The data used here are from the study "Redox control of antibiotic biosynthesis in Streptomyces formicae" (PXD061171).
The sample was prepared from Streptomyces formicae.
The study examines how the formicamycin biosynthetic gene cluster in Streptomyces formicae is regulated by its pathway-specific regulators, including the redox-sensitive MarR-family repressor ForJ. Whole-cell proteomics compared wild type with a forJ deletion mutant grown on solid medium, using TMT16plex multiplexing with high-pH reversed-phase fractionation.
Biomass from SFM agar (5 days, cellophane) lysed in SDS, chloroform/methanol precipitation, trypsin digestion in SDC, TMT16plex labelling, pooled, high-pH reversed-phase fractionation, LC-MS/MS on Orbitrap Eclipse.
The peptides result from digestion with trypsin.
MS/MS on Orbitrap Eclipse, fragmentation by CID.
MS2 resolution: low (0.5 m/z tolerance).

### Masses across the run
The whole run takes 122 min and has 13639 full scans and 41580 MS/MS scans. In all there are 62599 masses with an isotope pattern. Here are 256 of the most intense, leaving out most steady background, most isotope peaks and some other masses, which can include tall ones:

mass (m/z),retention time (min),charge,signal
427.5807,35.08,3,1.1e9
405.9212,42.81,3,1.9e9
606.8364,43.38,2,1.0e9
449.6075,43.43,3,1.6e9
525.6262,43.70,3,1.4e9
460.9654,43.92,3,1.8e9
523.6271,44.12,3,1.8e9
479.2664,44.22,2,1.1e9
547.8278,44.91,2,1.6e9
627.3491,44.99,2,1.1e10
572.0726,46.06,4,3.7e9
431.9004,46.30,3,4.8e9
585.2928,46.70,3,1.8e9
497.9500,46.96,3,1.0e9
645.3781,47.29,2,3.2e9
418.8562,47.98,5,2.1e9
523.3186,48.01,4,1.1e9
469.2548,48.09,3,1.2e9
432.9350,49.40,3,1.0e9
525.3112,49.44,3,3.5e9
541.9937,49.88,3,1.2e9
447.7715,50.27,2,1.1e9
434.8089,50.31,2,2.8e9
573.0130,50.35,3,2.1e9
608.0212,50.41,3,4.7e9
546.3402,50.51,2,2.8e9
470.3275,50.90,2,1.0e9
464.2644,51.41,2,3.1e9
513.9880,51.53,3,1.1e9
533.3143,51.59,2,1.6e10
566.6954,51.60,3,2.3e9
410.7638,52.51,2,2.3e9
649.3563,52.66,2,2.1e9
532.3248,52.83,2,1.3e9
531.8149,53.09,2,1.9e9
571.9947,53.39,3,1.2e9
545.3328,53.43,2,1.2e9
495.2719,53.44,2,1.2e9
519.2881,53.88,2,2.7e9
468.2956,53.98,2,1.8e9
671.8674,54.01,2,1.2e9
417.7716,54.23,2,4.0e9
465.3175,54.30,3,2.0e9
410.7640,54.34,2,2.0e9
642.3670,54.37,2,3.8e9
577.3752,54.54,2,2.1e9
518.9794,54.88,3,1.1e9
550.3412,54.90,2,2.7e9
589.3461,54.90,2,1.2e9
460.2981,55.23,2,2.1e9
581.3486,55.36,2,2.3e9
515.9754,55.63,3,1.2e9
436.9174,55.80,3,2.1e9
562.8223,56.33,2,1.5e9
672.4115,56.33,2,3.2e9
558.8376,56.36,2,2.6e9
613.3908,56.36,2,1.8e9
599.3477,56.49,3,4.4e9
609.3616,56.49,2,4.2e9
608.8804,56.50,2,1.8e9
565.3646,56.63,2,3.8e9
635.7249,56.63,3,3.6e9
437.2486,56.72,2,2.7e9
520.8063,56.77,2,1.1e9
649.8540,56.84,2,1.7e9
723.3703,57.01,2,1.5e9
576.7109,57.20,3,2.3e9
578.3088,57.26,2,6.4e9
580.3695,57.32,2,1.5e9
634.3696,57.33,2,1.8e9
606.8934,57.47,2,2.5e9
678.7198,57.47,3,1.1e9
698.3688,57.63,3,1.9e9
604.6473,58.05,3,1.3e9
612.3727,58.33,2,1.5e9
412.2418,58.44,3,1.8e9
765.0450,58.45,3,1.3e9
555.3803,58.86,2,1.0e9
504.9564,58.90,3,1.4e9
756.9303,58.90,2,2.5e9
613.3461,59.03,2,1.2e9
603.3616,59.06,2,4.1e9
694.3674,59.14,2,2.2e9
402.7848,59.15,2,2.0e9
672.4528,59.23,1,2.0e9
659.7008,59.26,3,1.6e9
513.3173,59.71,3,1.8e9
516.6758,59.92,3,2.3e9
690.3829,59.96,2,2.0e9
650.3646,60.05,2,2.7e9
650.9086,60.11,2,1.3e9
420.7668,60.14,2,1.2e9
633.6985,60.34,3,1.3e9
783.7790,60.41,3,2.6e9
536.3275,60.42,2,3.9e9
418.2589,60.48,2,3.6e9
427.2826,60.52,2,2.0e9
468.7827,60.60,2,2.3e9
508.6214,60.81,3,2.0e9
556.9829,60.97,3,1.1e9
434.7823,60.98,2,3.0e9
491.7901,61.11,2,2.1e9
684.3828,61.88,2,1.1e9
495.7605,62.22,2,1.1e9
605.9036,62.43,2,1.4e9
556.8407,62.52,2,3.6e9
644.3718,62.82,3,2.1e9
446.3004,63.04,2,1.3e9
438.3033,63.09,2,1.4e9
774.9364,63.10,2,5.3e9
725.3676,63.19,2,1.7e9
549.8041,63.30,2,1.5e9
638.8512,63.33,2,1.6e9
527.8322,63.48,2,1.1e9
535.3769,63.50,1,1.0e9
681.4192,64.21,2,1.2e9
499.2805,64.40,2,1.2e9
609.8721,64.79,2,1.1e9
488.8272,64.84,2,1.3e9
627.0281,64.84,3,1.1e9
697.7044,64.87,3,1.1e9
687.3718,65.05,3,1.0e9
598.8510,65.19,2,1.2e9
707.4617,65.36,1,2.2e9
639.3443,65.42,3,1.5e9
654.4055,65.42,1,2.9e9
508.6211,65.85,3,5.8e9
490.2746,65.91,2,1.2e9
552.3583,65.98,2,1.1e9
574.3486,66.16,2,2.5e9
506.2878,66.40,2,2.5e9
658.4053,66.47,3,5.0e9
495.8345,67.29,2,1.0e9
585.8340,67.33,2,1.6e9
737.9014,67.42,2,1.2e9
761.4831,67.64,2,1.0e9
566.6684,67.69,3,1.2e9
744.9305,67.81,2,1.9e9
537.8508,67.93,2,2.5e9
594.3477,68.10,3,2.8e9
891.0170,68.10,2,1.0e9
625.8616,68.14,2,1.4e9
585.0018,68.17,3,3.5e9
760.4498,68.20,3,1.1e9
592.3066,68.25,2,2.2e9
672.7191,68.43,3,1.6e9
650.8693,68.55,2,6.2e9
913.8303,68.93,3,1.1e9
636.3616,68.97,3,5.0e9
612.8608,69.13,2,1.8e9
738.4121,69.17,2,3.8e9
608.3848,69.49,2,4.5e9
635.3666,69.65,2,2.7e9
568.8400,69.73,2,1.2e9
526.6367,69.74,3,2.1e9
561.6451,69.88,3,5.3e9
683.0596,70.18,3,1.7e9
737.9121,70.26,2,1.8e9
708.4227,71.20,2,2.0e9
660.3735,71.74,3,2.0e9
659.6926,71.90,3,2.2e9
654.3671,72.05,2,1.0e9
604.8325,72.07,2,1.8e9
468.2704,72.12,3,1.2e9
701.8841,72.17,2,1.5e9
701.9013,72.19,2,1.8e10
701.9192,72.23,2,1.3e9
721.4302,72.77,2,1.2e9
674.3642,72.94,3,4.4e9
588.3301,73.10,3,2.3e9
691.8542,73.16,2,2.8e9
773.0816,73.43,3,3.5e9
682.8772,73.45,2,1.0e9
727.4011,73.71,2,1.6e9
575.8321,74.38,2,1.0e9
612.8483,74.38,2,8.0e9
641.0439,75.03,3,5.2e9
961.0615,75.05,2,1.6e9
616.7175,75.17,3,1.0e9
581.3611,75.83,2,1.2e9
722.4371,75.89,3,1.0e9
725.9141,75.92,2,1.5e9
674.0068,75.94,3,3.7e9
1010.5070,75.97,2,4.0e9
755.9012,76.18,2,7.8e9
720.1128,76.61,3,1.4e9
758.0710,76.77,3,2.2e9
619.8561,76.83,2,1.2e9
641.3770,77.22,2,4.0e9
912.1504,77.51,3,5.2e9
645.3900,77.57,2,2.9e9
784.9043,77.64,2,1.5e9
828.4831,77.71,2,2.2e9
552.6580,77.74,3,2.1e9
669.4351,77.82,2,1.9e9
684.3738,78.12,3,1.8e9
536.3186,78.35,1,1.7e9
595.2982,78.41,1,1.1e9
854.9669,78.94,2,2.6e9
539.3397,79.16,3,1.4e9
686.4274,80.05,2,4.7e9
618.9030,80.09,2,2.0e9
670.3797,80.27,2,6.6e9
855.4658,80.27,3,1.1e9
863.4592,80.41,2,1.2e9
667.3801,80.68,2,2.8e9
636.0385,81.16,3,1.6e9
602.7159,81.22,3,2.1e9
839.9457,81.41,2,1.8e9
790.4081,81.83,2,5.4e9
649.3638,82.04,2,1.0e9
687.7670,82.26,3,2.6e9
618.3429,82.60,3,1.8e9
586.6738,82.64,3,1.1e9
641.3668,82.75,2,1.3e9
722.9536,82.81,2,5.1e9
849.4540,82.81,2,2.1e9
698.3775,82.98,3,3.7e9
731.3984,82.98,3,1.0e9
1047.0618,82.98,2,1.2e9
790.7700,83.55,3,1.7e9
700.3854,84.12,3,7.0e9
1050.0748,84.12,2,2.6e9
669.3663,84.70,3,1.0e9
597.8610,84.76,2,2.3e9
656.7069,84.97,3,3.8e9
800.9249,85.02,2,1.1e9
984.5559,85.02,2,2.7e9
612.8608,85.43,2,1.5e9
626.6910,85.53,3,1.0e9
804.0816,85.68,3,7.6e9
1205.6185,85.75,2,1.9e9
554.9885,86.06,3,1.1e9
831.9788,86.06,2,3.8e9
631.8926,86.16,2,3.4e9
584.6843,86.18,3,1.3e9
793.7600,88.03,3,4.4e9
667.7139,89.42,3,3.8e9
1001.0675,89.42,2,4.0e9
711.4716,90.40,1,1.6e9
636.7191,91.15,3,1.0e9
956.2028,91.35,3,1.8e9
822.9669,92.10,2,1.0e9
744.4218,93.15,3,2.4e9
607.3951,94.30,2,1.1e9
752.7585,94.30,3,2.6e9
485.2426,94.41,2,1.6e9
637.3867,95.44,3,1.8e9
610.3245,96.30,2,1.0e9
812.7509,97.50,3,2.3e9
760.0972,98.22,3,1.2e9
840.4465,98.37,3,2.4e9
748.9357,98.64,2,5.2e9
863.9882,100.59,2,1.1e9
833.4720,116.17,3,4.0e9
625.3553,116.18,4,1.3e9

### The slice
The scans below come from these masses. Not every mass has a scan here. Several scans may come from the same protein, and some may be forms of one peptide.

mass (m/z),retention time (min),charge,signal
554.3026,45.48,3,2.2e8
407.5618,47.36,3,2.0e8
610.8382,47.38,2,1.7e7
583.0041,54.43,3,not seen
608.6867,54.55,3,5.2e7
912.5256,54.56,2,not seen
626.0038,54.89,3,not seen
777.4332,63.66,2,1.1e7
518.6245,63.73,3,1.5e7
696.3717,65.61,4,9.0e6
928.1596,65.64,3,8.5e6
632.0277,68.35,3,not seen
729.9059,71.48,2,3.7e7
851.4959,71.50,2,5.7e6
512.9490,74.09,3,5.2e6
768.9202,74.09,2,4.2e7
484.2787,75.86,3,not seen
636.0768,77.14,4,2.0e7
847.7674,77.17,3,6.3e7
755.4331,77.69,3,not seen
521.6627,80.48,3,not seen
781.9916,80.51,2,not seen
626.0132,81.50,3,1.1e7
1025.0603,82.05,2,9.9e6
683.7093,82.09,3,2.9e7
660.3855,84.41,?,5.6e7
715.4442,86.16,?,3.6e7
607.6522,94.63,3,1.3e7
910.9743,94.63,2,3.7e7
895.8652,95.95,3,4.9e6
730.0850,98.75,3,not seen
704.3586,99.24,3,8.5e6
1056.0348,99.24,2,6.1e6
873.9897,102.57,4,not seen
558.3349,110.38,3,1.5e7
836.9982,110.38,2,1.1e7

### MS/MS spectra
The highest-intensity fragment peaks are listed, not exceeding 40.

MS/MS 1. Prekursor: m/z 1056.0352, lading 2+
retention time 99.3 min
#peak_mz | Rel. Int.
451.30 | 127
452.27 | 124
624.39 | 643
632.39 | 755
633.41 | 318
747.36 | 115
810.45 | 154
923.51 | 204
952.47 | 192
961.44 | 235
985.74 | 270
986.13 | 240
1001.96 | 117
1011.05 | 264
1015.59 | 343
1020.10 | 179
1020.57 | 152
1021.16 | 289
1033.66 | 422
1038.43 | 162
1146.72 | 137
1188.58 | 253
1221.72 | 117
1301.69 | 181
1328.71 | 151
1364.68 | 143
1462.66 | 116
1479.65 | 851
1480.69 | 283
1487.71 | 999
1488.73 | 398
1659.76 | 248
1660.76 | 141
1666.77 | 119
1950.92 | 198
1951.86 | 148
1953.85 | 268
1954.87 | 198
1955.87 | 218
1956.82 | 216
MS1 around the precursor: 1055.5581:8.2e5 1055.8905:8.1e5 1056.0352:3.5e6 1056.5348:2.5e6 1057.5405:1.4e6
Peak identities: b1 452.27; b3 624.39; y5 632.39; y5 iso1 633.41; y6 747.36; b4 810.45; b5 923.51; b6-NH3 1020.57; y10 1188.58; y11 1301.69; b9 1364.68; b10-NH3 1462.66; b10 1479.65; b10 iso1 1480.69; y12 1487.71; y12 iso1 1488.73; y14 1659.76; y14 iso1 1660.76
Sequence: [TMTpro]-FGDWLNNNVDWALSR
Certainty: good, 90%
Other candidates: none found
Protein: Isoleucine--tRNA ligase (ileS, A0A291Q6K4)

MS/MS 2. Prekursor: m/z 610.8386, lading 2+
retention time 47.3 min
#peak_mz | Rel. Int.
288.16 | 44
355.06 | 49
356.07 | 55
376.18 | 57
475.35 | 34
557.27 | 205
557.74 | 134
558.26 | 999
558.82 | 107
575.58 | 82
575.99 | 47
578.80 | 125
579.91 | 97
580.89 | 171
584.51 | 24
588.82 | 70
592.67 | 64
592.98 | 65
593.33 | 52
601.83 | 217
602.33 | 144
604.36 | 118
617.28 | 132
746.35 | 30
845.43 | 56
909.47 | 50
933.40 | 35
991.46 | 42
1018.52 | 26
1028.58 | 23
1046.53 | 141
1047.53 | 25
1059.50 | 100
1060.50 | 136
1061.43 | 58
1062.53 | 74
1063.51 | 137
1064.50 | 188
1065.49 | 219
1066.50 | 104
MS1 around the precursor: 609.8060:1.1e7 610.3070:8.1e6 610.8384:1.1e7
Peak identities: b1 376.18; b2 475.35; precursor-H2O++ 601.83; b3 604.36; y5 617.28; y6 746.35; y7 845.43; b6 909.47; a7 1018.52; b7-H2O 1028.58; b7 1046.53; b7 iso1 1047.53
Sequence: [TMTpro]-AVEFGTHR
Certainty: firm, 99%
Other candidates: none found
Protein: Large ribosomal subunit protein bL27 (rpmA, A0A291Q7G5)

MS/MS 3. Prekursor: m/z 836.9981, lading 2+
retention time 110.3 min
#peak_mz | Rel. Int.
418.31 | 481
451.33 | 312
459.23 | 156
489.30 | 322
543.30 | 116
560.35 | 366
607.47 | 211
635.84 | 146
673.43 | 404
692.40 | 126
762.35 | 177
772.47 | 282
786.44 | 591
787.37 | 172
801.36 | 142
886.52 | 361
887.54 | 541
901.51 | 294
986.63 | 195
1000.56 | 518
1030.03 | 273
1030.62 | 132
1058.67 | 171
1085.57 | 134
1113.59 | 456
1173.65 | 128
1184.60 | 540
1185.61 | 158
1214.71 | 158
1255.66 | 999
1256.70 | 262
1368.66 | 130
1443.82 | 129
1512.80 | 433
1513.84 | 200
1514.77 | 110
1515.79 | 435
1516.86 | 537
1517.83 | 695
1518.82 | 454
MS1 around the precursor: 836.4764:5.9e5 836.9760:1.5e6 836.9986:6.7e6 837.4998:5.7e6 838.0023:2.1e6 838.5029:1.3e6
Peak identities: b1 418.31; y9++ 451.33; y5 459.23; b2 489.30; b3-NH3 543.30; b3 560.35; b4 673.43; b5 772.47; y8 786.44; y8 iso1 787.37; b6 887.54; y9 901.51; b7 986.63; y10 1000.56; b8 1085.57; y11 1113.59; y12 1184.60; y12 iso1 1185.61; b9 1214.71; y13 1255.66; y13 iso1 1256.70
Sequence: [TMTpro]-LAALVDVVEAAAAR
Certainty: firm, 99%
Other candidates: none found
Protein: Regulatory protein (KY5_5833, A0A291QGL9)

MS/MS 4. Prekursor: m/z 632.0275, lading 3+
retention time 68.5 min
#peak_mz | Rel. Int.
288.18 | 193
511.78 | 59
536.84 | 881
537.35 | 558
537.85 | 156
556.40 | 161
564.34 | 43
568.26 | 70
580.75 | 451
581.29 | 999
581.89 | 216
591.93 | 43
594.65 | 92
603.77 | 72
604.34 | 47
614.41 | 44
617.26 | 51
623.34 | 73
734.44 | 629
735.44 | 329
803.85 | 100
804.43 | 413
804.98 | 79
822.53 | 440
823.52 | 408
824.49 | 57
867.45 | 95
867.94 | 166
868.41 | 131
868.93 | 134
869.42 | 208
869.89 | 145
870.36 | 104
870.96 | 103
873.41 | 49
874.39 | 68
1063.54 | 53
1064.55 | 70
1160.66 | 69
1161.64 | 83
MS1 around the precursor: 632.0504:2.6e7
Peak identities: y2 288.18; b3 564.34; y10++ 581.29; b4-H2O 617.26; b5 734.44; b5 iso1 735.44; b13++ 804.43; y7 867.45; y9 1063.54; y10 1160.66
Sequence: [TMTpro]-SATAVPPVLVHDDLR
Certainty: good, 90%
Other candidates: none found
Protein: Two-component response regulator (KY5_7446, A0A291QLV7)

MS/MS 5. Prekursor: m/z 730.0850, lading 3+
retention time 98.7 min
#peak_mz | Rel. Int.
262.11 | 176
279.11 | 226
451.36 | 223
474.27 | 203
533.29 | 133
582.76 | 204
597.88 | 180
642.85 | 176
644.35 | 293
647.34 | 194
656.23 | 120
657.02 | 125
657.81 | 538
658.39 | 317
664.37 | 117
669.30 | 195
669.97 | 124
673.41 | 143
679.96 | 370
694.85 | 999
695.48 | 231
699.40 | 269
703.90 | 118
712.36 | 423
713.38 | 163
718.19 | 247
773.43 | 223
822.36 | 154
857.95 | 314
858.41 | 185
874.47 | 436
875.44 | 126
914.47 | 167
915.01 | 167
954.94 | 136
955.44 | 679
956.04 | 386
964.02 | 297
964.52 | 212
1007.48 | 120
Peak identities: y2 262.11; y4 474.27; b9-H2O++ 642.85; y12++ 657.81; y6 658.39; b10-H2O++ 699.40; y7 773.43; b12++ 822.36; b13++ 857.95; b5 874.47; b5 iso1 875.44; b14++ 914.47; b15++ 964.02; b16++ 1007.48
Sequence: [TMTpro]-VLDIEPETTLDIALVSR
Certainty: good, 90%
Other candidates: none found
Protein: Putative transcriptional regulator, LysR family (KY5_0978, A0A291Q3C5)

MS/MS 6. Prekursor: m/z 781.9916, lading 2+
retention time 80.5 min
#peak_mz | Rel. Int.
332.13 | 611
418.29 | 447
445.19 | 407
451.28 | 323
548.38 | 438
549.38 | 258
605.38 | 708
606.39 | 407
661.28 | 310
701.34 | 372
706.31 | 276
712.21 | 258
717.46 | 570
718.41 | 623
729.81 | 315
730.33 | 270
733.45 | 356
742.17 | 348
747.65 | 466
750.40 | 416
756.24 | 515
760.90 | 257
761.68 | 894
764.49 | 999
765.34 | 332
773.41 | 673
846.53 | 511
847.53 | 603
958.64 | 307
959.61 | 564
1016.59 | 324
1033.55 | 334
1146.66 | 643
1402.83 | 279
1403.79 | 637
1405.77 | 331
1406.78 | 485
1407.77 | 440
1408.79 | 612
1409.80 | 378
Peak identities: b1 418.29; y1 451.28; y2 548.38; y3 605.38; b4 717.46; y4 733.45; y5 846.53; b6 958.64
Sequence: [TMTpro]-ILADLQGPK[TMTpro]
Certainty: firm, 99%
Other candidates: none found
Protein: Pyruvate kinase (KY5_1972c, A0A291Q5B4)

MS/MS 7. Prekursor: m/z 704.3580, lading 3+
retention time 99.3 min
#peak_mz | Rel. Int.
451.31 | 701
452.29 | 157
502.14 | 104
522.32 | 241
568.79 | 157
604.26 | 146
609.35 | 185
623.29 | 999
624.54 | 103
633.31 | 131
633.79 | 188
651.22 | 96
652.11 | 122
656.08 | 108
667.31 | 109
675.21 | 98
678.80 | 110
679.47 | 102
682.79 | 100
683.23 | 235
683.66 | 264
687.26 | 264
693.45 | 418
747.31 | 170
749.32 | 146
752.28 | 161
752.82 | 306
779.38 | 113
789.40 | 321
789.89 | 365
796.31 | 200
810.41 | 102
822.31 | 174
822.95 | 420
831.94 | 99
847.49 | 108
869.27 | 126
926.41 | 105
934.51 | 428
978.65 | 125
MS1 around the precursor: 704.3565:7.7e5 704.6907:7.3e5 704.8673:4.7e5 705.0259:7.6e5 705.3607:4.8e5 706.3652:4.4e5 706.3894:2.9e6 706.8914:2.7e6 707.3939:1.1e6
Peak identities: b8-H2O++ or b3 624.54; b8++ 633.31; y11++ 651.22; b9++ 683.23; y6 747.31; b4 810.41; b12++ 869.27
Sequence: [TMTpro]-FGDWLNNNVDWALSR
Certainty: good, 90%
Other candidates: none found
Protein: Isoleucine--tRNA ligase (ileS, A0A291Q6K4)

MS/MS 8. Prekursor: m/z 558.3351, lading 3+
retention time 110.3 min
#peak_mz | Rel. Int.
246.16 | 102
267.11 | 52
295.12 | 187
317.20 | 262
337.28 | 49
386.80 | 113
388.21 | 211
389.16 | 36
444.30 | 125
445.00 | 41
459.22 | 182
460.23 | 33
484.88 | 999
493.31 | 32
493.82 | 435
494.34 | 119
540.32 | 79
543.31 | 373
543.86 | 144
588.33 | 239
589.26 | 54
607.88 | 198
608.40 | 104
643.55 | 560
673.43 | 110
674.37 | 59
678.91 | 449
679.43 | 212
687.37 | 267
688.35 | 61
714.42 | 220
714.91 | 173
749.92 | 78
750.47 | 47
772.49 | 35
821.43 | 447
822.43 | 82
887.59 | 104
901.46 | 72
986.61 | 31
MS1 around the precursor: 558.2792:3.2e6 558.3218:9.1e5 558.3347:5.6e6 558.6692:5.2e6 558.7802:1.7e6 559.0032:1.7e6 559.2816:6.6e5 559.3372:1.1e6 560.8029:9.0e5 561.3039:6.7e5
Same neutral mass as scan 3, at another charge and at about the same time. Shared peaks include that scan's b4, b5, b6, b7, y5 and y9.
Peak identities: y2 246.16; y6++ 295.12; y3 317.20; b4++ 337.28; b5++ 386.80; y4 388.21; y4 iso1 389.16; b6++ 444.30; y5 459.22; y5 iso1 460.23; b7-H2O++ 484.88; b7++ 493.82; b8++ 543.31; y6 588.33; y6 iso1 589.26; b9++ 607.88; b10++ 643.55; b4 673.43; b4 iso1 674.37; b11++ 678.91; y7 687.37; y7 iso1 688.35; b12++ 714.42; b13++ 749.92; b5 772.49; b6 887.59; y9 901.46; b7 986.61
Sequence: [TMTpro]-LAALVDVVEAAAAR
Certainty: firm, 99%
Other candidates: none found
Protein: Regulatory protein (KY5_5833, A0A291QGL9)

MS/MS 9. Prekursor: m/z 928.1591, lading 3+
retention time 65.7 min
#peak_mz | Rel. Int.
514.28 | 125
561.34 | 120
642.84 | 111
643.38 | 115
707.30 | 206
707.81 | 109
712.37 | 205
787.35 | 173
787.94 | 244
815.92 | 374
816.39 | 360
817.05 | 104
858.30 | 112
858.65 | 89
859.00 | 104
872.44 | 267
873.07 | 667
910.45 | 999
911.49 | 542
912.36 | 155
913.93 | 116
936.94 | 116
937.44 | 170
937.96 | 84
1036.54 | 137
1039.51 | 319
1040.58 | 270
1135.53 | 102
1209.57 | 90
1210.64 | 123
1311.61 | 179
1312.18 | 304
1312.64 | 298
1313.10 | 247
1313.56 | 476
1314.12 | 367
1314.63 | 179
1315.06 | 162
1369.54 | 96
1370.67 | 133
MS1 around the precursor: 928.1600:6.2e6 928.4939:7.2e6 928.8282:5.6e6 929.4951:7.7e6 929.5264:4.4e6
Peak identities: y6 514.28; b5++ 561.34; b6++ 642.84; y8 712.37; b8++ 787.35; b9++ 815.92; b10++ 872.44; y10 910.45; y10 iso1 911.49; b11++ 937.44; b13++ 1036.54; y11 1039.51; b15++ or y12-NH3 1135.53; y13 1209.57; y14 1369.54
Sequence: [TMTpro]-AK[TMTpro]LEAYEC[Carbamidomethyl]GIEPTPTPAGGGR
Certainty: good, 90%
Other candidates: none found
Protein: NADH-quinone oxidoreductase subunit A (nuoA, A0A291QE64)

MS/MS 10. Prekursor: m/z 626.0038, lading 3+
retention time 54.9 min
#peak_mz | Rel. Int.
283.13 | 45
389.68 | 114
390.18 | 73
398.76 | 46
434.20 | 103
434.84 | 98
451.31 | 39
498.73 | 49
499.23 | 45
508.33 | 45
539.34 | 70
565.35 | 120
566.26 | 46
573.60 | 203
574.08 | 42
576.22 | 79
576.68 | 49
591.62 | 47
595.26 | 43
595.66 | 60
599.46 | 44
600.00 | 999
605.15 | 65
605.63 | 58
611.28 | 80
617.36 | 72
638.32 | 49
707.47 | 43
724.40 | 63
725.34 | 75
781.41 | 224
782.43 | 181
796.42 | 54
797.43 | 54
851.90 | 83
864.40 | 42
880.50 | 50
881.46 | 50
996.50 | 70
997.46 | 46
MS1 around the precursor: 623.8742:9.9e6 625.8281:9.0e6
Peak identities: b6++ 434.20; b7++ 498.73; y11++ 576.22; b3 638.32; y6 724.40; b4 725.34; y7 781.41; b5 796.42; b14++ 851.90; y8 880.50; b7 996.50; b7 iso1 997.46
Sequence: [TMTpro]-YAVSAAEVGGQNLHR
Certainty: firm, 99%
Other candidates: none found
Protein: YlxP-like protein (KY5_5852, A0A291QGE4)

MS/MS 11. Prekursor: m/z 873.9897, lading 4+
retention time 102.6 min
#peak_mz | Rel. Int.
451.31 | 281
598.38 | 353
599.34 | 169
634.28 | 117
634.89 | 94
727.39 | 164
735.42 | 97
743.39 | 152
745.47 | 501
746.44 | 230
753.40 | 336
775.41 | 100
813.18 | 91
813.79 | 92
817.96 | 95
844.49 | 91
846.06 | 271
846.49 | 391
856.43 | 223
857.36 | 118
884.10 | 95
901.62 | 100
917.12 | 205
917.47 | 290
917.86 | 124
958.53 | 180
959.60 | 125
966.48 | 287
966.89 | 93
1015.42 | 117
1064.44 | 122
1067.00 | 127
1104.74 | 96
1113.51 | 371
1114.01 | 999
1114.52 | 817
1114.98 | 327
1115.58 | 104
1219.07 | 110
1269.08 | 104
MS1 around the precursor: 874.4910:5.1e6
Peak identities: y1 451.31; y2 598.38; y2 iso1 599.34; y3-H2O 727.39; y3 745.47; y3 iso1 746.44; b12++ 753.40; y4 844.49; y5 901.62; y6 958.53; y6 iso1 959.60; b17++ 1064.44; b18-H2O++ 1104.74; b18++ 1114.01; b20++ 1219.07
Sequence: [TMTpro]-GLPVVNPVRPDGTFEEDVPLVGGVFFK[TMTpro]
Certainty: good, 90%
Other candidates: none found
Protein: Isoleucine--tRNA ligase (ileS, A0A291Q6K4)

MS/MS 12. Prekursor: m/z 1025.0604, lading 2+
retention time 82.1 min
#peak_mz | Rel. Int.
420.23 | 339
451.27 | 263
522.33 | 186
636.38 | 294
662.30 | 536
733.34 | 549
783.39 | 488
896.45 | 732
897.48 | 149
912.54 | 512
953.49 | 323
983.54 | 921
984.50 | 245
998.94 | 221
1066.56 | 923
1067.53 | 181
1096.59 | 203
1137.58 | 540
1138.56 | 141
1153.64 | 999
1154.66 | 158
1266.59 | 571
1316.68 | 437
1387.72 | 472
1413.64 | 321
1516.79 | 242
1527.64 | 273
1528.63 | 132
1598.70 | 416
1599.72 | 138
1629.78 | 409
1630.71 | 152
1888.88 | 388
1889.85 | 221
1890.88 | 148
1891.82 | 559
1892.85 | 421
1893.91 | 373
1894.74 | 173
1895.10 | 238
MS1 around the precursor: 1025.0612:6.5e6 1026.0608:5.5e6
Peak identities: b1 420.23; y1 451.27; y2 522.33; y3 636.38; b3 662.30; b4 733.34; y4 783.39; b5 896.45; b5 iso1 897.48; y5 912.54; b6 953.49; y6 983.54; y6 iso1 984.50; b7 1066.56; b7 iso1 1067.53; y7 1096.59; b8 1137.58; b8 iso1 1138.56; y8 1153.64; y8 iso1 1154.66; b9 1266.59; y9 1316.68; y10 1387.72; b10 1413.64; y11 1516.79; b11 1527.64; b11 iso1 1528.63; b12 1598.70; b12 iso1 1599.72; y12 1629.78; y12 iso1 1630.71
Sequence: [TMTpro]-DIEAYGIAEFNAK[TMTpro]
Certainty: firm, 99%
Other candidates: none found
Protein: Isoleucine--tRNA ligase (ileS, A0A291Q6K4)

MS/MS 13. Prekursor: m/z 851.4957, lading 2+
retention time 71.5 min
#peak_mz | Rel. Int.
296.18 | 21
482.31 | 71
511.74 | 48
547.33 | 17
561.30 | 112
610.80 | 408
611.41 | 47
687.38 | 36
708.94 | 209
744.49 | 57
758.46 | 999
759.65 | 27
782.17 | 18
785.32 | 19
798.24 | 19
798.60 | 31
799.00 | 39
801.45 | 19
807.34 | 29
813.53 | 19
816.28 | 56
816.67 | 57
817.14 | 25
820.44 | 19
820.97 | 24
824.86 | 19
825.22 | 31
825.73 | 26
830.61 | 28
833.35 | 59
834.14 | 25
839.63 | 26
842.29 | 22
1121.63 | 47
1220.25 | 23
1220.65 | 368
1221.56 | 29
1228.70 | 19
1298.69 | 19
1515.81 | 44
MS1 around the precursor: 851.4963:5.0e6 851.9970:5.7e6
Peak identities: y5 482.31; b7++ 511.74; b8++ 561.30; b9++ 610.80; b4 687.38; b11++ 708.94; b12++ 758.46; b8 1121.63; b9 1220.65; b9 iso1 1221.56; y13 1298.69; b12 1515.81
Sequence: [TMTpro]-VGPEPTHVVPVVPA
Certainty: firm, 99%
Other candidates: none found
Protein: Putative hydrolase (KY5_3400, A0A291QA30)

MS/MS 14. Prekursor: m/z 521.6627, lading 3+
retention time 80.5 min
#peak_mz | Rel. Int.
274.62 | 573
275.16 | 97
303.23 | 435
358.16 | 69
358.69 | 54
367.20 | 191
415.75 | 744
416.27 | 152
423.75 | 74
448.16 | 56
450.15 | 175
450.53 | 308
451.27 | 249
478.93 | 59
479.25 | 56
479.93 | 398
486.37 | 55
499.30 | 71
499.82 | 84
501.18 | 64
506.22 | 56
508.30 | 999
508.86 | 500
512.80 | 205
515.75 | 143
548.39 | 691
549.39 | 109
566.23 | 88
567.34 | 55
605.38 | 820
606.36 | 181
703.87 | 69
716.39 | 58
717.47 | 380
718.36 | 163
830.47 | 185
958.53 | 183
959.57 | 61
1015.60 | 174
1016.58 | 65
Same neutral mass as scan 6, at another charge and at about the same time. Shared peaks include that scan's b4, b6, y1, y2 and y3.
Peak identities: y2++ 274.62; y3++ 303.23; y4++ 367.20; b5++ 415.75; y5++ 423.75; y1 451.27; b6++ 479.93; b7-H2O++ 499.30; b7++ 508.30; precursor-H2O+++ 515.75; y2 548.39; y2 iso1 549.39; y3 605.38; y3 iso1 606.36; y4-NH3 716.39; b4 717.47; b4 iso1 718.36; b5 830.47; b6 958.53; b6 iso1 959.57; b7 1015.60; b7 iso1 1016.58
Sequence: [TMTpro]-ILADLQGPK[TMTpro]
Certainty: firm, 99%
Other candidates: none found
Protein: Pyruvate kinase (KY5_1972c, A0A291Q5B4)

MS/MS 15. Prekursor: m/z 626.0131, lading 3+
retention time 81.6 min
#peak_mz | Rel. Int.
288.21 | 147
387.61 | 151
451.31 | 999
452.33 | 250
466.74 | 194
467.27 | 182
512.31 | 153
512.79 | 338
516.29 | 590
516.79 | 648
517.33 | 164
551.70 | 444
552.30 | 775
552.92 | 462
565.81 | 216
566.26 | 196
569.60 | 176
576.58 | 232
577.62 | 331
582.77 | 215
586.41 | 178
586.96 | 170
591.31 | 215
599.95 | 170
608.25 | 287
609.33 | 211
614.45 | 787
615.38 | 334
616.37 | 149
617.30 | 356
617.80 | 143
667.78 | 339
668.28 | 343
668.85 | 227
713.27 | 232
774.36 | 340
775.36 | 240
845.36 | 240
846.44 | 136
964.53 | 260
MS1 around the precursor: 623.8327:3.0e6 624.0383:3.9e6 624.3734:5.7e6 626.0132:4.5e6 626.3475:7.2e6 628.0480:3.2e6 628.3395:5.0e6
Peak identities: no ion series assigned
Sequence: no reliable match

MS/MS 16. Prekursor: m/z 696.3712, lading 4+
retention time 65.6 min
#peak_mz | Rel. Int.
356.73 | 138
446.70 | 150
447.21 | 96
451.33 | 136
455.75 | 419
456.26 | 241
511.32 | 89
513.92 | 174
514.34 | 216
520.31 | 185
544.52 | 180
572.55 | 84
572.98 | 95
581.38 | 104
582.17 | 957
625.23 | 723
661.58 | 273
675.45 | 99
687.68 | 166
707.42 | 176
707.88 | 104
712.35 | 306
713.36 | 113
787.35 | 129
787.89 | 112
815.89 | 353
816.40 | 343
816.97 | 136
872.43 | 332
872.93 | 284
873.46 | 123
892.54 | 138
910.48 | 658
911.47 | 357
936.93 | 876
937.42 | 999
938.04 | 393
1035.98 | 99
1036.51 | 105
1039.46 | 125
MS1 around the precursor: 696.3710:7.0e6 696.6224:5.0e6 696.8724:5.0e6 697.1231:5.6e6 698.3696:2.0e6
Same neutral mass as scan 9, at another charge and at about the same time. Shared peaks include that scan's b9++, b10++, b11++, b13++, y6, y8, y10 and y11.
Peak identities: y8++ 356.73; y10++ 455.75; y6 514.34; y11++ 520.31; b7++ 707.42; y8 712.35; y8 iso1 713.36; b8++ 787.35; b9++ 815.89; b10++ 872.43; y10 910.48; y10 iso1 911.47; b11++ 937.42; b13++ 1036.51; y11 1039.46
Sequence: [TMTpro]-AK[TMTpro]LEAYEC[Carbamidomethyl]GIEPTPTPAGGGR
Certainty: good, 90%
Other candidates: none found
Protein: NADH-quinone oxidoreductase subunit A (nuoA, A0A291QE64)

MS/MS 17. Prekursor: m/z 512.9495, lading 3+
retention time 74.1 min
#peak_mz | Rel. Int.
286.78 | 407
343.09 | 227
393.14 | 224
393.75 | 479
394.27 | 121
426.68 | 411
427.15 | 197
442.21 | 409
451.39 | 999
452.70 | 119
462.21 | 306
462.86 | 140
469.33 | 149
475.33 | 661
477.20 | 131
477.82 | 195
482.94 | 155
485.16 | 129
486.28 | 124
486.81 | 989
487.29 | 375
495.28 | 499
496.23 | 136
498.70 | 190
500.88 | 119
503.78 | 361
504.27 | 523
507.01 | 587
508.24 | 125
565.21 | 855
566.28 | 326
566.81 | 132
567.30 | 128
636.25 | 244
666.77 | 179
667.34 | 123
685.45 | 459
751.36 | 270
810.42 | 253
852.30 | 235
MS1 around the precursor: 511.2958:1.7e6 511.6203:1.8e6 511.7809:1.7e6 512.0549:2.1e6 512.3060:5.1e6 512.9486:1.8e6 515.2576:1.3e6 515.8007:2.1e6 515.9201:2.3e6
Peak identities: y3 393.14; y8++ 426.68; b6-H2O++ 442.21; b6++ 451.39; b2 475.33; b7-H2O++ 477.82; b7++ 486.81; precursor-H2O+++ 507.01; y4 508.24; y5 565.21; y5 iso1 566.28; y6 636.25; b4-H2O 667.34; b4 685.45; y7 751.36; y8 852.30
Sequence: [TMTpro]-GLPITDAGDFAR
Certainty: firm, 99%
Other candidates: none found
Protein: SyrP-like protein (KY5_0490c, A0A291Q1X4)

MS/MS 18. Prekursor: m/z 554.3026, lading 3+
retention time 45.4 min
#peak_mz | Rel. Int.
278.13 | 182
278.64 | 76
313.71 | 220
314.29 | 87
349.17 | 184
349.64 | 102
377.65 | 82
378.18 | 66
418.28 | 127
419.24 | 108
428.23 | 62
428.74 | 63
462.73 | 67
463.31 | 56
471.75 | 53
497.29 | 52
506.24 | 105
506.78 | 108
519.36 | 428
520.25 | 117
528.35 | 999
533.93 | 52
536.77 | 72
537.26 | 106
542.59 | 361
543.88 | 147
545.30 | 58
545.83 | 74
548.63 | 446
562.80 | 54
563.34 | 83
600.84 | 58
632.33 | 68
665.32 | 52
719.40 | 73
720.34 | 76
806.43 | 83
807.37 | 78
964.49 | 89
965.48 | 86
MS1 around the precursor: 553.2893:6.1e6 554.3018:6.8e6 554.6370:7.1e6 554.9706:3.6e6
Peak identities: b2++ 278.13; b3++ 313.71; b4++ 349.17; b5++ 377.65; b1 418.28; b6++ 428.23; b7++ 471.75; b8-H2O++ 506.24; y5 519.36; y5 iso1 520.25; b2-H2O 537.26; precursor-H2O+++ 548.63; b9-H2O++ 562.80; y6 632.33; y7 719.40; y8 806.43; y10 964.49
Sequence: [TMTpro]-LHAAGTSSLGEGTR
Certainty: firm, 99%
Other candidates: none found
Protein: DUF5926 domain-containing protein (KY5_3971, A0A291QBA8)

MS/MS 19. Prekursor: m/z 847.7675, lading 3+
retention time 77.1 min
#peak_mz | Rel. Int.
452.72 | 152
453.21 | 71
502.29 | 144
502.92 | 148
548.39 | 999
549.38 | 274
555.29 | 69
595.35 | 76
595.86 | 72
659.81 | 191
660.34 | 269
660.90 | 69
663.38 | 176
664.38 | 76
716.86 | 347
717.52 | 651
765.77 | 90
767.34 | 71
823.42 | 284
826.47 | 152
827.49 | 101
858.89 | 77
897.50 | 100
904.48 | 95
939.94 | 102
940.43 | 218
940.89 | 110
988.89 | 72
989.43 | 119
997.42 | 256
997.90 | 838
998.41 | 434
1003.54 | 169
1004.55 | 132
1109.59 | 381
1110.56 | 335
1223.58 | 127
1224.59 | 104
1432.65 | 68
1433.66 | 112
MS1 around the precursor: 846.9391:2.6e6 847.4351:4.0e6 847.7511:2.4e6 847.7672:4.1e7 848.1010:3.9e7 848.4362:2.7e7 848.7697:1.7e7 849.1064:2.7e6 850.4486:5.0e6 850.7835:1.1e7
Peak identities: b5++ 452.72; b6++ 502.29; y2 548.39; y2 iso1 549.38; y7++ 555.29; b7++ 595.35; b8++ 660.34; y3 663.38; y3 iso1 664.38; b9++ 716.86; b10++ 765.77; b4 767.34; y4 826.47; y4 iso1 827.49; b12++ 858.89; y5 897.50; b5 904.48; b13++ 940.43; b14++ 997.90; b6 1003.54; b6 iso1 1004.55; y7 1109.59; y7 iso1 1110.56; y8 1223.58; y8 iso1 1224.59; b9 1432.65
Sequence: [TMTpro]-EVFSHVWENPDAYDPK[TMTpro]
Certainty: firm, 99%
Other candidates: none found
Protein: RNA polymerase sigma-70 region 2 domain-containing protein (KY5_3553, A0A291QA43)

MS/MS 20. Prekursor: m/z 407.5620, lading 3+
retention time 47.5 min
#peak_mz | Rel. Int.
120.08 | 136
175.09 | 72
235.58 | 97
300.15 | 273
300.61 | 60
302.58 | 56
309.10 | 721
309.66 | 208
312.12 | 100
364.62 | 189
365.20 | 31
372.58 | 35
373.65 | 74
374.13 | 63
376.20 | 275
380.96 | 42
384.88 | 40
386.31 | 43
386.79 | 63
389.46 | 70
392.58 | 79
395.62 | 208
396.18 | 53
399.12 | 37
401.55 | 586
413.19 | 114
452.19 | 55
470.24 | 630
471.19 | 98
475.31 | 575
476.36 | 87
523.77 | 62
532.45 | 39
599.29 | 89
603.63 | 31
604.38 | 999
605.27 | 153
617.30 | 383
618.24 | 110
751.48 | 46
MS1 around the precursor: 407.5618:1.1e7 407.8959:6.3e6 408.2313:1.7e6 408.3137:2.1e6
Same neutral mass as scan 2, in a different charge state and at about the same time. Shared peaks include scan 2's b1, b2, b3 and y5.
Peak identities: imm(F) 120.08; y1 175.09; y4++ 235.58; y5-H2O++ 300.15; y5++ 309.10; y2 312.12; y6-H2O++ 364.62; y6++ 373.65; b1 376.20; b5-H2O++ 395.62; precursor-H2O+++ 401.55; y3 413.19; y4-H2O 452.19; y4 470.24; y4 iso1 471.19; b2 475.31; b2 iso1 476.36; b7++ 523.77; y5-H2O 599.29; b3 604.38; b3 iso1 605.27; y5 617.30; y5 iso1 618.24; b4 751.48
Sequence: [TMTpro]-AVEFGTHR
Certainty: firm, 99%
Other candidates: none found
Protein: Large ribosomal subunit protein bL27 (rpmA, A0A291Q7G5)

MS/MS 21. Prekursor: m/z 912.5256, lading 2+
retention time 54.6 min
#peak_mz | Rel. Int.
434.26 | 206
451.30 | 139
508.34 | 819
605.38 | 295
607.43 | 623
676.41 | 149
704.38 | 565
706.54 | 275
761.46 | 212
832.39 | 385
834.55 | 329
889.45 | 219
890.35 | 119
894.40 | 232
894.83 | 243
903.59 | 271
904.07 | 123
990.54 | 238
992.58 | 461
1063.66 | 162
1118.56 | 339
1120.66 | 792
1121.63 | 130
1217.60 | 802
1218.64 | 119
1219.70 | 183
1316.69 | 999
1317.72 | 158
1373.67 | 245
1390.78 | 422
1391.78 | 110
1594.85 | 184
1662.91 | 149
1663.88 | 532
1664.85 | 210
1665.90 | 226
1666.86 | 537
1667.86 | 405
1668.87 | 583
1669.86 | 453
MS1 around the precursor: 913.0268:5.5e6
Peak identities: b1 434.26; y1 451.30; y2 508.34; b3 605.38; y3 607.43; a4 676.41; b4 704.38; y4 706.54; b5 761.46; b6 832.39; y6 834.55; b7 889.45; b7 iso1 890.35; precursor-H2O++ 903.59; b8 990.54; y8 992.58; y9 1063.66; b10 1118.56; y10 1120.66; y10 iso1 1121.63; b11 1217.60; b11 iso1 1218.64; y11 1219.70; b12 1316.69; b12 iso1 1317.72; b13 1373.67; y13 1390.78; y13 iso1 1391.78
Sequence: [TMTpro]-EGNVGAGTGAVVGK[TMTpro]
Certainty: firm, 99%
Other candidates: none found
Protein: Putative hydrolase (KY5_3400, A0A291QA30)

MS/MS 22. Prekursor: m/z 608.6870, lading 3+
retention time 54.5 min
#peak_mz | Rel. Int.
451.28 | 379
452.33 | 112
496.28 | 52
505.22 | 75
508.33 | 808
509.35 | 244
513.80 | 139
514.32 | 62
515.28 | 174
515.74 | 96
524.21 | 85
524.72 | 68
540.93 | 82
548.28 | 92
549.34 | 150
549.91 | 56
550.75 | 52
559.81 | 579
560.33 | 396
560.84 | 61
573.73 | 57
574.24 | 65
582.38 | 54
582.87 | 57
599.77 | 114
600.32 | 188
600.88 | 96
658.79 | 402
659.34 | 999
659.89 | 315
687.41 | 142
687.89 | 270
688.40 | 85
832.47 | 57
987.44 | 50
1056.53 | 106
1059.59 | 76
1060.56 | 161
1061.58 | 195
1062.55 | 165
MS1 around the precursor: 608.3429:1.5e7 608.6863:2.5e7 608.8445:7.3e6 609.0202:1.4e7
The same neutral mass as scan 21, at another charge and at about the same time. Recurring here: that scan's b6, y1 and y2.
Peak identities: y1 451.28; y1 iso1 452.33; y2 508.33; y2 iso1 509.35; b9-H2O++ 515.28; b9++ 524.21; b10++ 559.81; b11-H2O++ 600.32; b12++ 659.34; b6 832.47
Sequence: [TMTpro]-EGNVGAGTGAVVGK[TMTpro]
Certainty: good, 90%
Other candidates: none found
Protein: Putative hydrolase (KY5_3400, A0A291QA30)

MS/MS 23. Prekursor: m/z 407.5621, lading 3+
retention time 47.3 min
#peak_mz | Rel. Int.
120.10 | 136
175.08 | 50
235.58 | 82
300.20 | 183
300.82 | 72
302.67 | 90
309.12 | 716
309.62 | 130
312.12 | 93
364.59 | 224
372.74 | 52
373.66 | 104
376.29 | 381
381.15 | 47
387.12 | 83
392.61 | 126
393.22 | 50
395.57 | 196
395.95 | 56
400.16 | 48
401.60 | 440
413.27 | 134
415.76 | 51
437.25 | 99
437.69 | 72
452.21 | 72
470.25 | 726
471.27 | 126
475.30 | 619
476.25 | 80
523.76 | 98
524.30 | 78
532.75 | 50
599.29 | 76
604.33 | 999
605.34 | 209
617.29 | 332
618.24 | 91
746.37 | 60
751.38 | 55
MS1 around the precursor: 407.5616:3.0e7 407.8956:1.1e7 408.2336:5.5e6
The same precursor as scan 20 and at about the same time. The peaks in common include that scan's y1, y2, y3, y4, y4++, y5, y5++ and y6++.
Peak identities: imm(F) 120.10; y1 175.08; y4++ 235.58; y5-H2O++ 300.20; b3++ 302.67; y5++ 309.12; y2 312.12; y6++ 373.66; b4++ or b1 376.29; precursor-H2O+++ 401.60; y3 413.27; y4-H2O 452.21; y4 470.25; y4 iso1 471.27; b2 475.30; b2 iso1 476.25; b7++ 523.76; y5-H2O 599.29; b3 604.33; b3 iso1 605.34; y5 617.29; y5 iso1 618.24; y6 746.37; b4 751.38
Sequence: [TMTpro]-AVEFGTHR
Certainty: firm, 99%
Other candidates: none found
Protein: Large ribosomal subunit protein bL27 (rpmA, A0A291Q7G5)

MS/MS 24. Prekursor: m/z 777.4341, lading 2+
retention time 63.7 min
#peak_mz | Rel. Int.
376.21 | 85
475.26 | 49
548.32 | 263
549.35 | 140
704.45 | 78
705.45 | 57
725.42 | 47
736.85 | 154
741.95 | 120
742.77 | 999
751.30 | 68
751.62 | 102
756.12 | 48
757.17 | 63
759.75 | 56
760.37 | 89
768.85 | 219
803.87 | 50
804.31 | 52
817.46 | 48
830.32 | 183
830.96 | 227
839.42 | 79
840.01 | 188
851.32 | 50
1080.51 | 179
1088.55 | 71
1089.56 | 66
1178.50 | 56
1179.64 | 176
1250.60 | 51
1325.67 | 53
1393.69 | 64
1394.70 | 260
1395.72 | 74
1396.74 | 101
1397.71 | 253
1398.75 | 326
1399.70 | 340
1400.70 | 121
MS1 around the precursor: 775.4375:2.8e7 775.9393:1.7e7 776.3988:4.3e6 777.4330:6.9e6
Peak identities: b1 376.21; b2 475.26; b5 704.45; b6 817.46; b9 1088.55; y11 1178.50
Sequence: [TMTpro]-AVSAAIAAEQYR
Certainty: good, 90%
Other candidates: none found
Protein: Regulatory protein (KY5_5833, A0A291QGL9)

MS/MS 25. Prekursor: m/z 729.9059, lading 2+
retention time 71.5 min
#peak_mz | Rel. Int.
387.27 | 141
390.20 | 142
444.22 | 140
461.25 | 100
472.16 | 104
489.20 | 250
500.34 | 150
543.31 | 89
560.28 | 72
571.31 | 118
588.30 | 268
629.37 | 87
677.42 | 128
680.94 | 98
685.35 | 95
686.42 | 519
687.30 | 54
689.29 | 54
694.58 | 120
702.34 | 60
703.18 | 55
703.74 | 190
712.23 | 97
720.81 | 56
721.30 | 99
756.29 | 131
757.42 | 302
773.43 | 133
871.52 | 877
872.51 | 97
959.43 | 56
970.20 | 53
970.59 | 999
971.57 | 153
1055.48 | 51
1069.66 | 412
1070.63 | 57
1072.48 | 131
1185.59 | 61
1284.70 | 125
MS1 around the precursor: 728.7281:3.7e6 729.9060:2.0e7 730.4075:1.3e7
Peak identities: y3 387.27; b4 390.20; a5 461.25; b5-NH3 472.16; b5 489.20; y4 500.34; a6 560.28; b6-NH3 571.31; b6 588.30; y5 629.37; b7-NH3 685.35; y6 686.42; y6 iso1 687.30; b7 702.34; precursor-H2O++ 720.81; b8-NH3 756.29; y7 757.42; b8 773.43; y8 871.52; y8 iso1 872.51; b10 959.43; y9 970.59; y9 iso1 971.57; b11-NH3 1055.48; y10 1069.66; y10 iso1 1070.63; b11 1072.48; b12 1185.59; b13 1284.70
Sequence: FGGQVVNAGEILVR
Certainty: firm, 99%
Other candidates: none found
Protein: Large ribosomal subunit protein bL27 (rpmA, A0A291Q7G5)

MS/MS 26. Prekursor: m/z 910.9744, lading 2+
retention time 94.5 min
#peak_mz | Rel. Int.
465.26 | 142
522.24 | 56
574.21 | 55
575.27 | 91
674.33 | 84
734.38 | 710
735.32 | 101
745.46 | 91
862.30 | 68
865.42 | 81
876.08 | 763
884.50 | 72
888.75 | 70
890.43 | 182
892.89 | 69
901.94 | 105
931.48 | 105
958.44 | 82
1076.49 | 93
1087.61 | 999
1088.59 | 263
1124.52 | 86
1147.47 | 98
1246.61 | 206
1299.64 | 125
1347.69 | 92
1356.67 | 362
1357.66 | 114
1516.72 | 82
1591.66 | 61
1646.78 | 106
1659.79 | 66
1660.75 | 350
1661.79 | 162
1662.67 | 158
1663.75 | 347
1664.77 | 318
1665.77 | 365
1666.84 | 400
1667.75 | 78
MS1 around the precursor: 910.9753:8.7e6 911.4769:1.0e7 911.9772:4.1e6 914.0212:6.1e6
Peak identities: b1 465.26; b2 522.24; y4 575.27; y5 674.33; b4 734.38; b4 iso1 735.32; y6 745.46; a6 862.30; b6 890.43; precursor-H2O++ 901.94; y7 931.48; b7 1076.49; y9 1087.61; y9 iso1 1088.59; b8 1147.47; b9 1246.61; y11 1299.64; b10 1347.69; y12 1356.67; y12 iso1 1357.66; b11-NH3 1516.72; b12 1646.78
Sequence: [TMTpro]-C[Carbamidomethyl]GPDGVWAVTWLR
Certainty: firm, 99%
Other candidates: none found
Protein: FHA domain-containing protein (KY5_2406c, A0A291Q7L5)

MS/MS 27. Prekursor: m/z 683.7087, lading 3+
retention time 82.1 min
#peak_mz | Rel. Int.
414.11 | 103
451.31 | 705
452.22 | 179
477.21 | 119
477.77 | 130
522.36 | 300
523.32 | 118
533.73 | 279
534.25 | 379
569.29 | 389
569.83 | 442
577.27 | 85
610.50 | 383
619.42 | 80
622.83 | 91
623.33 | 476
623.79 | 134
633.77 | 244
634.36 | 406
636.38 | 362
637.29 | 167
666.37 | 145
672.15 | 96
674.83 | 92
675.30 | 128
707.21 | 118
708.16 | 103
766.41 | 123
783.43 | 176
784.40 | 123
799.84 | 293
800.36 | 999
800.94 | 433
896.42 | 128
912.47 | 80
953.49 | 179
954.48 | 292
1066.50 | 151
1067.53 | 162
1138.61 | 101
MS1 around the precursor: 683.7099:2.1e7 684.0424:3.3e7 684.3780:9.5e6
Same neutral mass as scan 12, in a different charge state and at about the same time. The peaks in common include scan 12's b5, b6, b7, y1, y2, y3, y4 and y5.
Peak identities: y1 451.31; y1 iso1 452.22; b6++ 477.21; y2 522.36; y2 iso1 523.32; b7++ 534.25; b8++ 569.29; y8++ 577.27; b9++ 633.77; a3 634.36; y3 636.38; y3 iso1 637.29; b10++ 707.21; y4-NH3 766.41; y4 783.43; b12++ 800.36; b5 896.42; y5 912.47; b6 953.49; b7 1066.50
Sequence: [TMTpro]-DIEAYGIAEFNAK[TMTpro]
Certainty: firm, 99%
Other candidates: none found
Protein: Isoleucine--tRNA ligase (ileS, A0A291Q6K4)

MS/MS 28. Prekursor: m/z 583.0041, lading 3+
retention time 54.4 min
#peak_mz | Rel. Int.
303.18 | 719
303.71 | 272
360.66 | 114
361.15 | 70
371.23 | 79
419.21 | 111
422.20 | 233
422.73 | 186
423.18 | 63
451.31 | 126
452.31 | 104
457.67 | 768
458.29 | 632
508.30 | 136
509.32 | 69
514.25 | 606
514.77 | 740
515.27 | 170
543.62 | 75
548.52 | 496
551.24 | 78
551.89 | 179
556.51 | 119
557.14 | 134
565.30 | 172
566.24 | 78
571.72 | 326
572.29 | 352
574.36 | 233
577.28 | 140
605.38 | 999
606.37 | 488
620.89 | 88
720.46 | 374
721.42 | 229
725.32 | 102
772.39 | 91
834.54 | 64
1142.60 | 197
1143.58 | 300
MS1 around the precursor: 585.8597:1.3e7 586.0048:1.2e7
Peak identities: y3++ 303.18; y4++ 360.66; b1 419.21; b6++ 422.20; y1 451.31; b7++ 457.67; y2 508.30; b8++ 514.77; b9++ 572.29; precursor-H2O+++ 577.28; y3 605.38; y3 iso1 606.37; y4 720.46; y4 iso1 721.42; b5 772.39; b9 1142.60; y9-NH3 1143.58
Sequence: [TMTpro]-NPAGQAALDPGK[TMTpro]
Certainty: firm, 99%
Other candidates: none found
Protein: DNA-directed RNA polymerase specialized sigma24 family protein (KY5_2215, A0A291Q6W4)

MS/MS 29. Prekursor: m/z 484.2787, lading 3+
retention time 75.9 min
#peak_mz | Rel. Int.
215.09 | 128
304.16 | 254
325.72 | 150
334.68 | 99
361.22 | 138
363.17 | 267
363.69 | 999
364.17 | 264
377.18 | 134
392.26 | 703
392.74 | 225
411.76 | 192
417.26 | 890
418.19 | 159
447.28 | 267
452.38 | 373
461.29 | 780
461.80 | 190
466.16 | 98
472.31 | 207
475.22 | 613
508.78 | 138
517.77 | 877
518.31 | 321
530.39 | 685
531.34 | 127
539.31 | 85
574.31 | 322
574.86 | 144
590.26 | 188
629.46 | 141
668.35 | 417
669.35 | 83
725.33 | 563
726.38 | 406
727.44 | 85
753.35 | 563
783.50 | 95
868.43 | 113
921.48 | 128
Peak identities: y2 304.16; b3++ 334.68; y6++ 363.69; y7++ 392.26; b5++ 411.76; y3 417.26; y3 iso1 418.19; b6-H2O++ or b1 452.38; b6++ 461.29; b7-H2O++ 508.78; b7++ 517.77; y4 530.39; y4 iso1 531.34; b2 539.31; b8++ 574.31; y5 629.46; b3 668.35; b3 iso1 669.35; b4 725.33; y7 783.50; b6 921.48
Sequence: [TMTpro]-FSEGPVLLER
Certainty: firm, 99%
Other candidates: none found
Protein: Pyruvate kinase (KY5_1972c, A0A291Q5B4)

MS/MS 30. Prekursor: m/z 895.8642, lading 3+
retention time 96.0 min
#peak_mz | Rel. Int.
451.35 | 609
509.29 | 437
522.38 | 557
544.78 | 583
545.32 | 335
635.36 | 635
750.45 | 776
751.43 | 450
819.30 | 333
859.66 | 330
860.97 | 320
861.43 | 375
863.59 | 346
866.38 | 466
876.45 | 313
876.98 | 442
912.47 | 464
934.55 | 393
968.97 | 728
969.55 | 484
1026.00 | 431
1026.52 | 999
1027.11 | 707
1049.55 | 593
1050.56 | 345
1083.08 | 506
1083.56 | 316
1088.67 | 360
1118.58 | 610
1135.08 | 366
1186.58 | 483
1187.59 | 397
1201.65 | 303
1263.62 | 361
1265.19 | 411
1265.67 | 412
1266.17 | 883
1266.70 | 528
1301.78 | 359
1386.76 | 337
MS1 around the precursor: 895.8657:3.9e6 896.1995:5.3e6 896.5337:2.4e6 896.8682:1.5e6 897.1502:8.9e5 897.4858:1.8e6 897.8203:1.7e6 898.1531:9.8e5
Peak identities: y1 451.35; y2 522.38; y3 635.36; y4 750.45; y4 iso1 751.43; b13++ 819.30; y5 863.59; b14++ 876.98; b15++ 912.47; y6 934.55; b16++ 968.97; b17++ 1026.52; y7 1049.55; y7 iso1 1050.56; b18++ 1083.08; b8 1088.67; b19++ 1118.58; y19++ 1135.08; y8 1186.58; y8 iso1 1187.59; b9 1201.65
Sequence: [TMTpro]-ITLGTNIALVAQHDAIDLAK[TMTpro]
Certainty: firm, 99%
Other candidates: none found
Protein: Hydride transferase 1 (KY5_3502c, A0A291Q9P3)

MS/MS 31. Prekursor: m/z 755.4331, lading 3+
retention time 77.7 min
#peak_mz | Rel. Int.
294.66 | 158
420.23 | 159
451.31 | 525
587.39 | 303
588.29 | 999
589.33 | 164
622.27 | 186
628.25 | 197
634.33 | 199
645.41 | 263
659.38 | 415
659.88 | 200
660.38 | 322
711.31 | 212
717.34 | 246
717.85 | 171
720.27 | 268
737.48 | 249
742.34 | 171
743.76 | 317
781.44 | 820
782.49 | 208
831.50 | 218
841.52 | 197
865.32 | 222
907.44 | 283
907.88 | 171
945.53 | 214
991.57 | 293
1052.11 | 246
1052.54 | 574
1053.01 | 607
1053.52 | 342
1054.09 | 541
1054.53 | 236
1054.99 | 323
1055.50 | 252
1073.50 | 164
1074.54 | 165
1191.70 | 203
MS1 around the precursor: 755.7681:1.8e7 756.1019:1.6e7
Peak identities: y2++ 294.66; b1 420.23; y1 451.31; y2 588.29; y2 iso1 589.33; b3 634.33; y3 659.38; b10++ 717.34; y11++ 742.34; b4 781.44; b4 iso1 782.49; y5 831.50; b14++ 907.44; b6 991.57; y7 1073.50; b8 1191.70
Sequence: [TMTpro]-DITFPLTVNQATAHK[TMTpro]
Certainty: firm, 99%
Other candidates: none found
Protein: Secreted protein (KY5_0109c, A0A291Q0V4)

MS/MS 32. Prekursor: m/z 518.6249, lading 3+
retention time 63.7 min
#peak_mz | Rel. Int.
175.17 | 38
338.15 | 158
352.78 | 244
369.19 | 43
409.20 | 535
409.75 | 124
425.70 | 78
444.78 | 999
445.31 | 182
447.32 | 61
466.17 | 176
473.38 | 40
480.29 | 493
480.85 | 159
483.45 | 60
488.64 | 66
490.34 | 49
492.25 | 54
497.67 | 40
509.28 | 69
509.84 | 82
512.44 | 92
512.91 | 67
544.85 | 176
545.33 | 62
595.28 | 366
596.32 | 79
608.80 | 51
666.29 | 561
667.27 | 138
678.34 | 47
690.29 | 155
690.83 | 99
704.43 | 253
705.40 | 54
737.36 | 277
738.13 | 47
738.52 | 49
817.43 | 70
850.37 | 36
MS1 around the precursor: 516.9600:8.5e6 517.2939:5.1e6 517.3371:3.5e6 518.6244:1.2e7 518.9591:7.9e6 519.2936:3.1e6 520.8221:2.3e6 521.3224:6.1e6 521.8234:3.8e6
Peak identities: y1 175.17; y2 338.15; b5++ 352.78; y6++ 369.19; b6++ 409.20; y7++ 425.70; b7++ 444.78; a2 447.32; y3 466.17; b8++ 480.29; b9++ 544.85; y4 595.28; y4 iso1 596.32; b10++ 608.80; y5 666.29; y5 iso1 667.27; b11++ 690.29; b5 704.43; b5 iso1 705.40; y6 737.36; b6 817.43; y7 850.37
Sequence: [TMTpro]-AVSAAIAAEQYR
Certainty: firm, 99%
Other candidates: none found
Protein: Regulatory protein (KY5_5833, A0A291QGL9)

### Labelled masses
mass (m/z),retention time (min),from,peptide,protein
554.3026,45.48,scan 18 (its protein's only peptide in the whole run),[TMTpro]-LHAAGTSSLGEGTR,DUF5926 domain-containing protein (A0A291QBA8) (rests on one peptide)
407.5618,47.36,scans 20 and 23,[TMTpro]-AVEFGTHR,rpmA
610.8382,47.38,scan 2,[TMTpro]-AVEFGTHR,rpmA
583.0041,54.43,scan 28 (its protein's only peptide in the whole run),[TMTpro]-NPAGQAALDPGK[TMTpro],DNA-directed RNA polymerase specialized sigma24 family protein (A0A291Q6W4) (rests on one peptide)
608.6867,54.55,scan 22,[TMTpro]-EGNVGAGTGAVVGK[TMTpro],Putative hydrolase (A0A291QA30)
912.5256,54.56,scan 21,[TMTpro]-EGNVGAGTGAVVGK[TMTpro],Putative hydrolase (A0A291QA30)
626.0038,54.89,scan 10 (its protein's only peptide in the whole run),[TMTpro]-YAVSAAEVGGQNLHR,YlxP-like protein (A0A291QGE4) (rests on one peptide)
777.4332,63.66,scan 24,[TMTpro]-AVSAAIAAEQYR,Regulatory protein (A0A291QGL9)
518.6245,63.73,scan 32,[TMTpro]-AVSAAIAAEQYR,Regulatory protein (A0A291QGL9)
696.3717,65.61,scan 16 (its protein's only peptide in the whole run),[TMTpro]-AK[TMTpro]LEAYEC[Carbamidomethyl]GIEPTPTPAGGGR,nuoA (rests on one peptide)
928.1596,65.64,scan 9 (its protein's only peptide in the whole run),[TMTpro]-AK[TMTpro]LEAYEC[Carbamidomethyl]GIEPTPTPAGGGR,nuoA (rests on one peptide)
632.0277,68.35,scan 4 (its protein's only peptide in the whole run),[TMTpro]-SATAVPPVLVHDDLR,Two-component response regulator (A0A291QLV7) (rests on one peptide)
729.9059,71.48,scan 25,FGGQVVNAGEILVR,rpmA
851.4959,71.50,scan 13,[TMTpro]-VGPEPTHVVPVVPA,Putative hydrolase (A0A291QA30)
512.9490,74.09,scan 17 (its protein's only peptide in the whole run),[TMTpro]-GLPITDAGDFAR,SyrP-like protein (A0A291Q1X4) (rests on one peptide)
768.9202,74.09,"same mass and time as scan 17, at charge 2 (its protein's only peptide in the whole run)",[TMTpro]-GLPITDAGDFAR,SyrP-like protein (A0A291Q1X4) (rests on one peptide)
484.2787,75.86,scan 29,[TMTpro]-FSEGPVLLER,Pyruvate kinase (A0A291Q5B4)
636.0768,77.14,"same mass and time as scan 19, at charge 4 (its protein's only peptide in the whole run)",[TMTpro]-EVFSHVWENPDAYDPK[TMTpro],RNA polymerase sigma-70 region 2 domain-containing protein (A0A291QA43) (rests on one peptide)
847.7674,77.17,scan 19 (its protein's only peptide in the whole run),[TMTpro]-EVFSHVWENPDAYDPK[TMTpro],RNA polymerase sigma-70 region 2 domain-containing protein (A0A291QA43) (rests on one peptide)
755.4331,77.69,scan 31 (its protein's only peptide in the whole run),[TMTpro]-DITFPLTVNQATAHK[TMTpro],Secreted protein (A0A291Q0V4) (rests on one peptide)
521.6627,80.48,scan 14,[TMTpro]-ILADLQGPK[TMTpro],Pyruvate kinase (A0A291Q5B4)
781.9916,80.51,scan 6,[TMTpro]-ILADLQGPK[TMTpro],Pyruvate kinase (A0A291Q5B4)
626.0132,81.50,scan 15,unknown,-
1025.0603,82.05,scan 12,[TMTpro]-DIEAYGIAEFNAK[TMTpro],ileS
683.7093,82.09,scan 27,[TMTpro]-DIEAYGIAEFNAK[TMTpro],ileS
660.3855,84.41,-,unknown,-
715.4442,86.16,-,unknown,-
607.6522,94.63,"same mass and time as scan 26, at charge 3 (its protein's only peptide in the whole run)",[TMTpro]-C[Carbamidomethyl]GPDGVWAVTWLR,FHA domain-containing protein (A0A291Q7L5) (rests on one peptide)
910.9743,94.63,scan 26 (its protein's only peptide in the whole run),[TMTpro]-C[Carbamidomethyl]GPDGVWAVTWLR,FHA domain-containing protein (A0A291Q7L5) (rests on one peptide)
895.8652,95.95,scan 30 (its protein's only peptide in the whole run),[TMTpro]-ITLGTNIALVAQHDAIDLAK[TMTpro],Hydride transferase 1 (A0A291Q9P3) (rests on one peptide)
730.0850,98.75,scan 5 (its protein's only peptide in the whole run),[TMTpro]-VLDIEPETTLDIALVSR,"Putative transcriptional regulator, LysR family (A0A291Q3C5) (rests on one peptide)"
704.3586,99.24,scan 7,[TMTpro]-FGDWLNNNVDWALSR,ileS
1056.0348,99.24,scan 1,[TMTpro]-FGDWLNNNVDWALSR,ileS
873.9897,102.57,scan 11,[TMTpro]-GLPVVNPVRPDGTFEEDVPLVGGVFFK[TMTpro],ileS
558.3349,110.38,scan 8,[TMTpro]-LAALVDVVEAAAAR,Regulatory protein (A0A291QGL9)
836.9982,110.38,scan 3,[TMTpro]-LAALVDVVEAAAAR,Regulatory protein (A0A291QGL9)

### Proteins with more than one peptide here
- Scans 1, 7, 11, 12 and 27: 3 peptides of Isoleucine--tRNA ligase (ileS, A0A291Q6K4). These scans cover residues 109-121, 340-366 and 440-454 of its 1043 residues.
- Scans 2, 20, 23 and 25: 2 peptides of Large ribosomal subunit protein bL27 (rpmA, A0A291Q7G5). These scans cover residues 26-39 and 66-73 of its 85 residues.
- Scans 3, 8, 24 and 32: 2 peptides of Regulatory protein (KY5_5833, A0A291QGL9). These scans cover residues 121-132 and 364-377 of its 573 residues.
- Scans 6, 14 and 29: 2 peptides of Pyruvate kinase (KY5_1972c, A0A291Q5B4). These scans cover residues 63-71 and 77-86 of its 478 residues.
- Scans 13, 21 and 22: 2 peptides of Putative hydrolase (KY5_3400, A0A291QA30). These scans cover residues 100-113 and 152-165 of its 344 residues.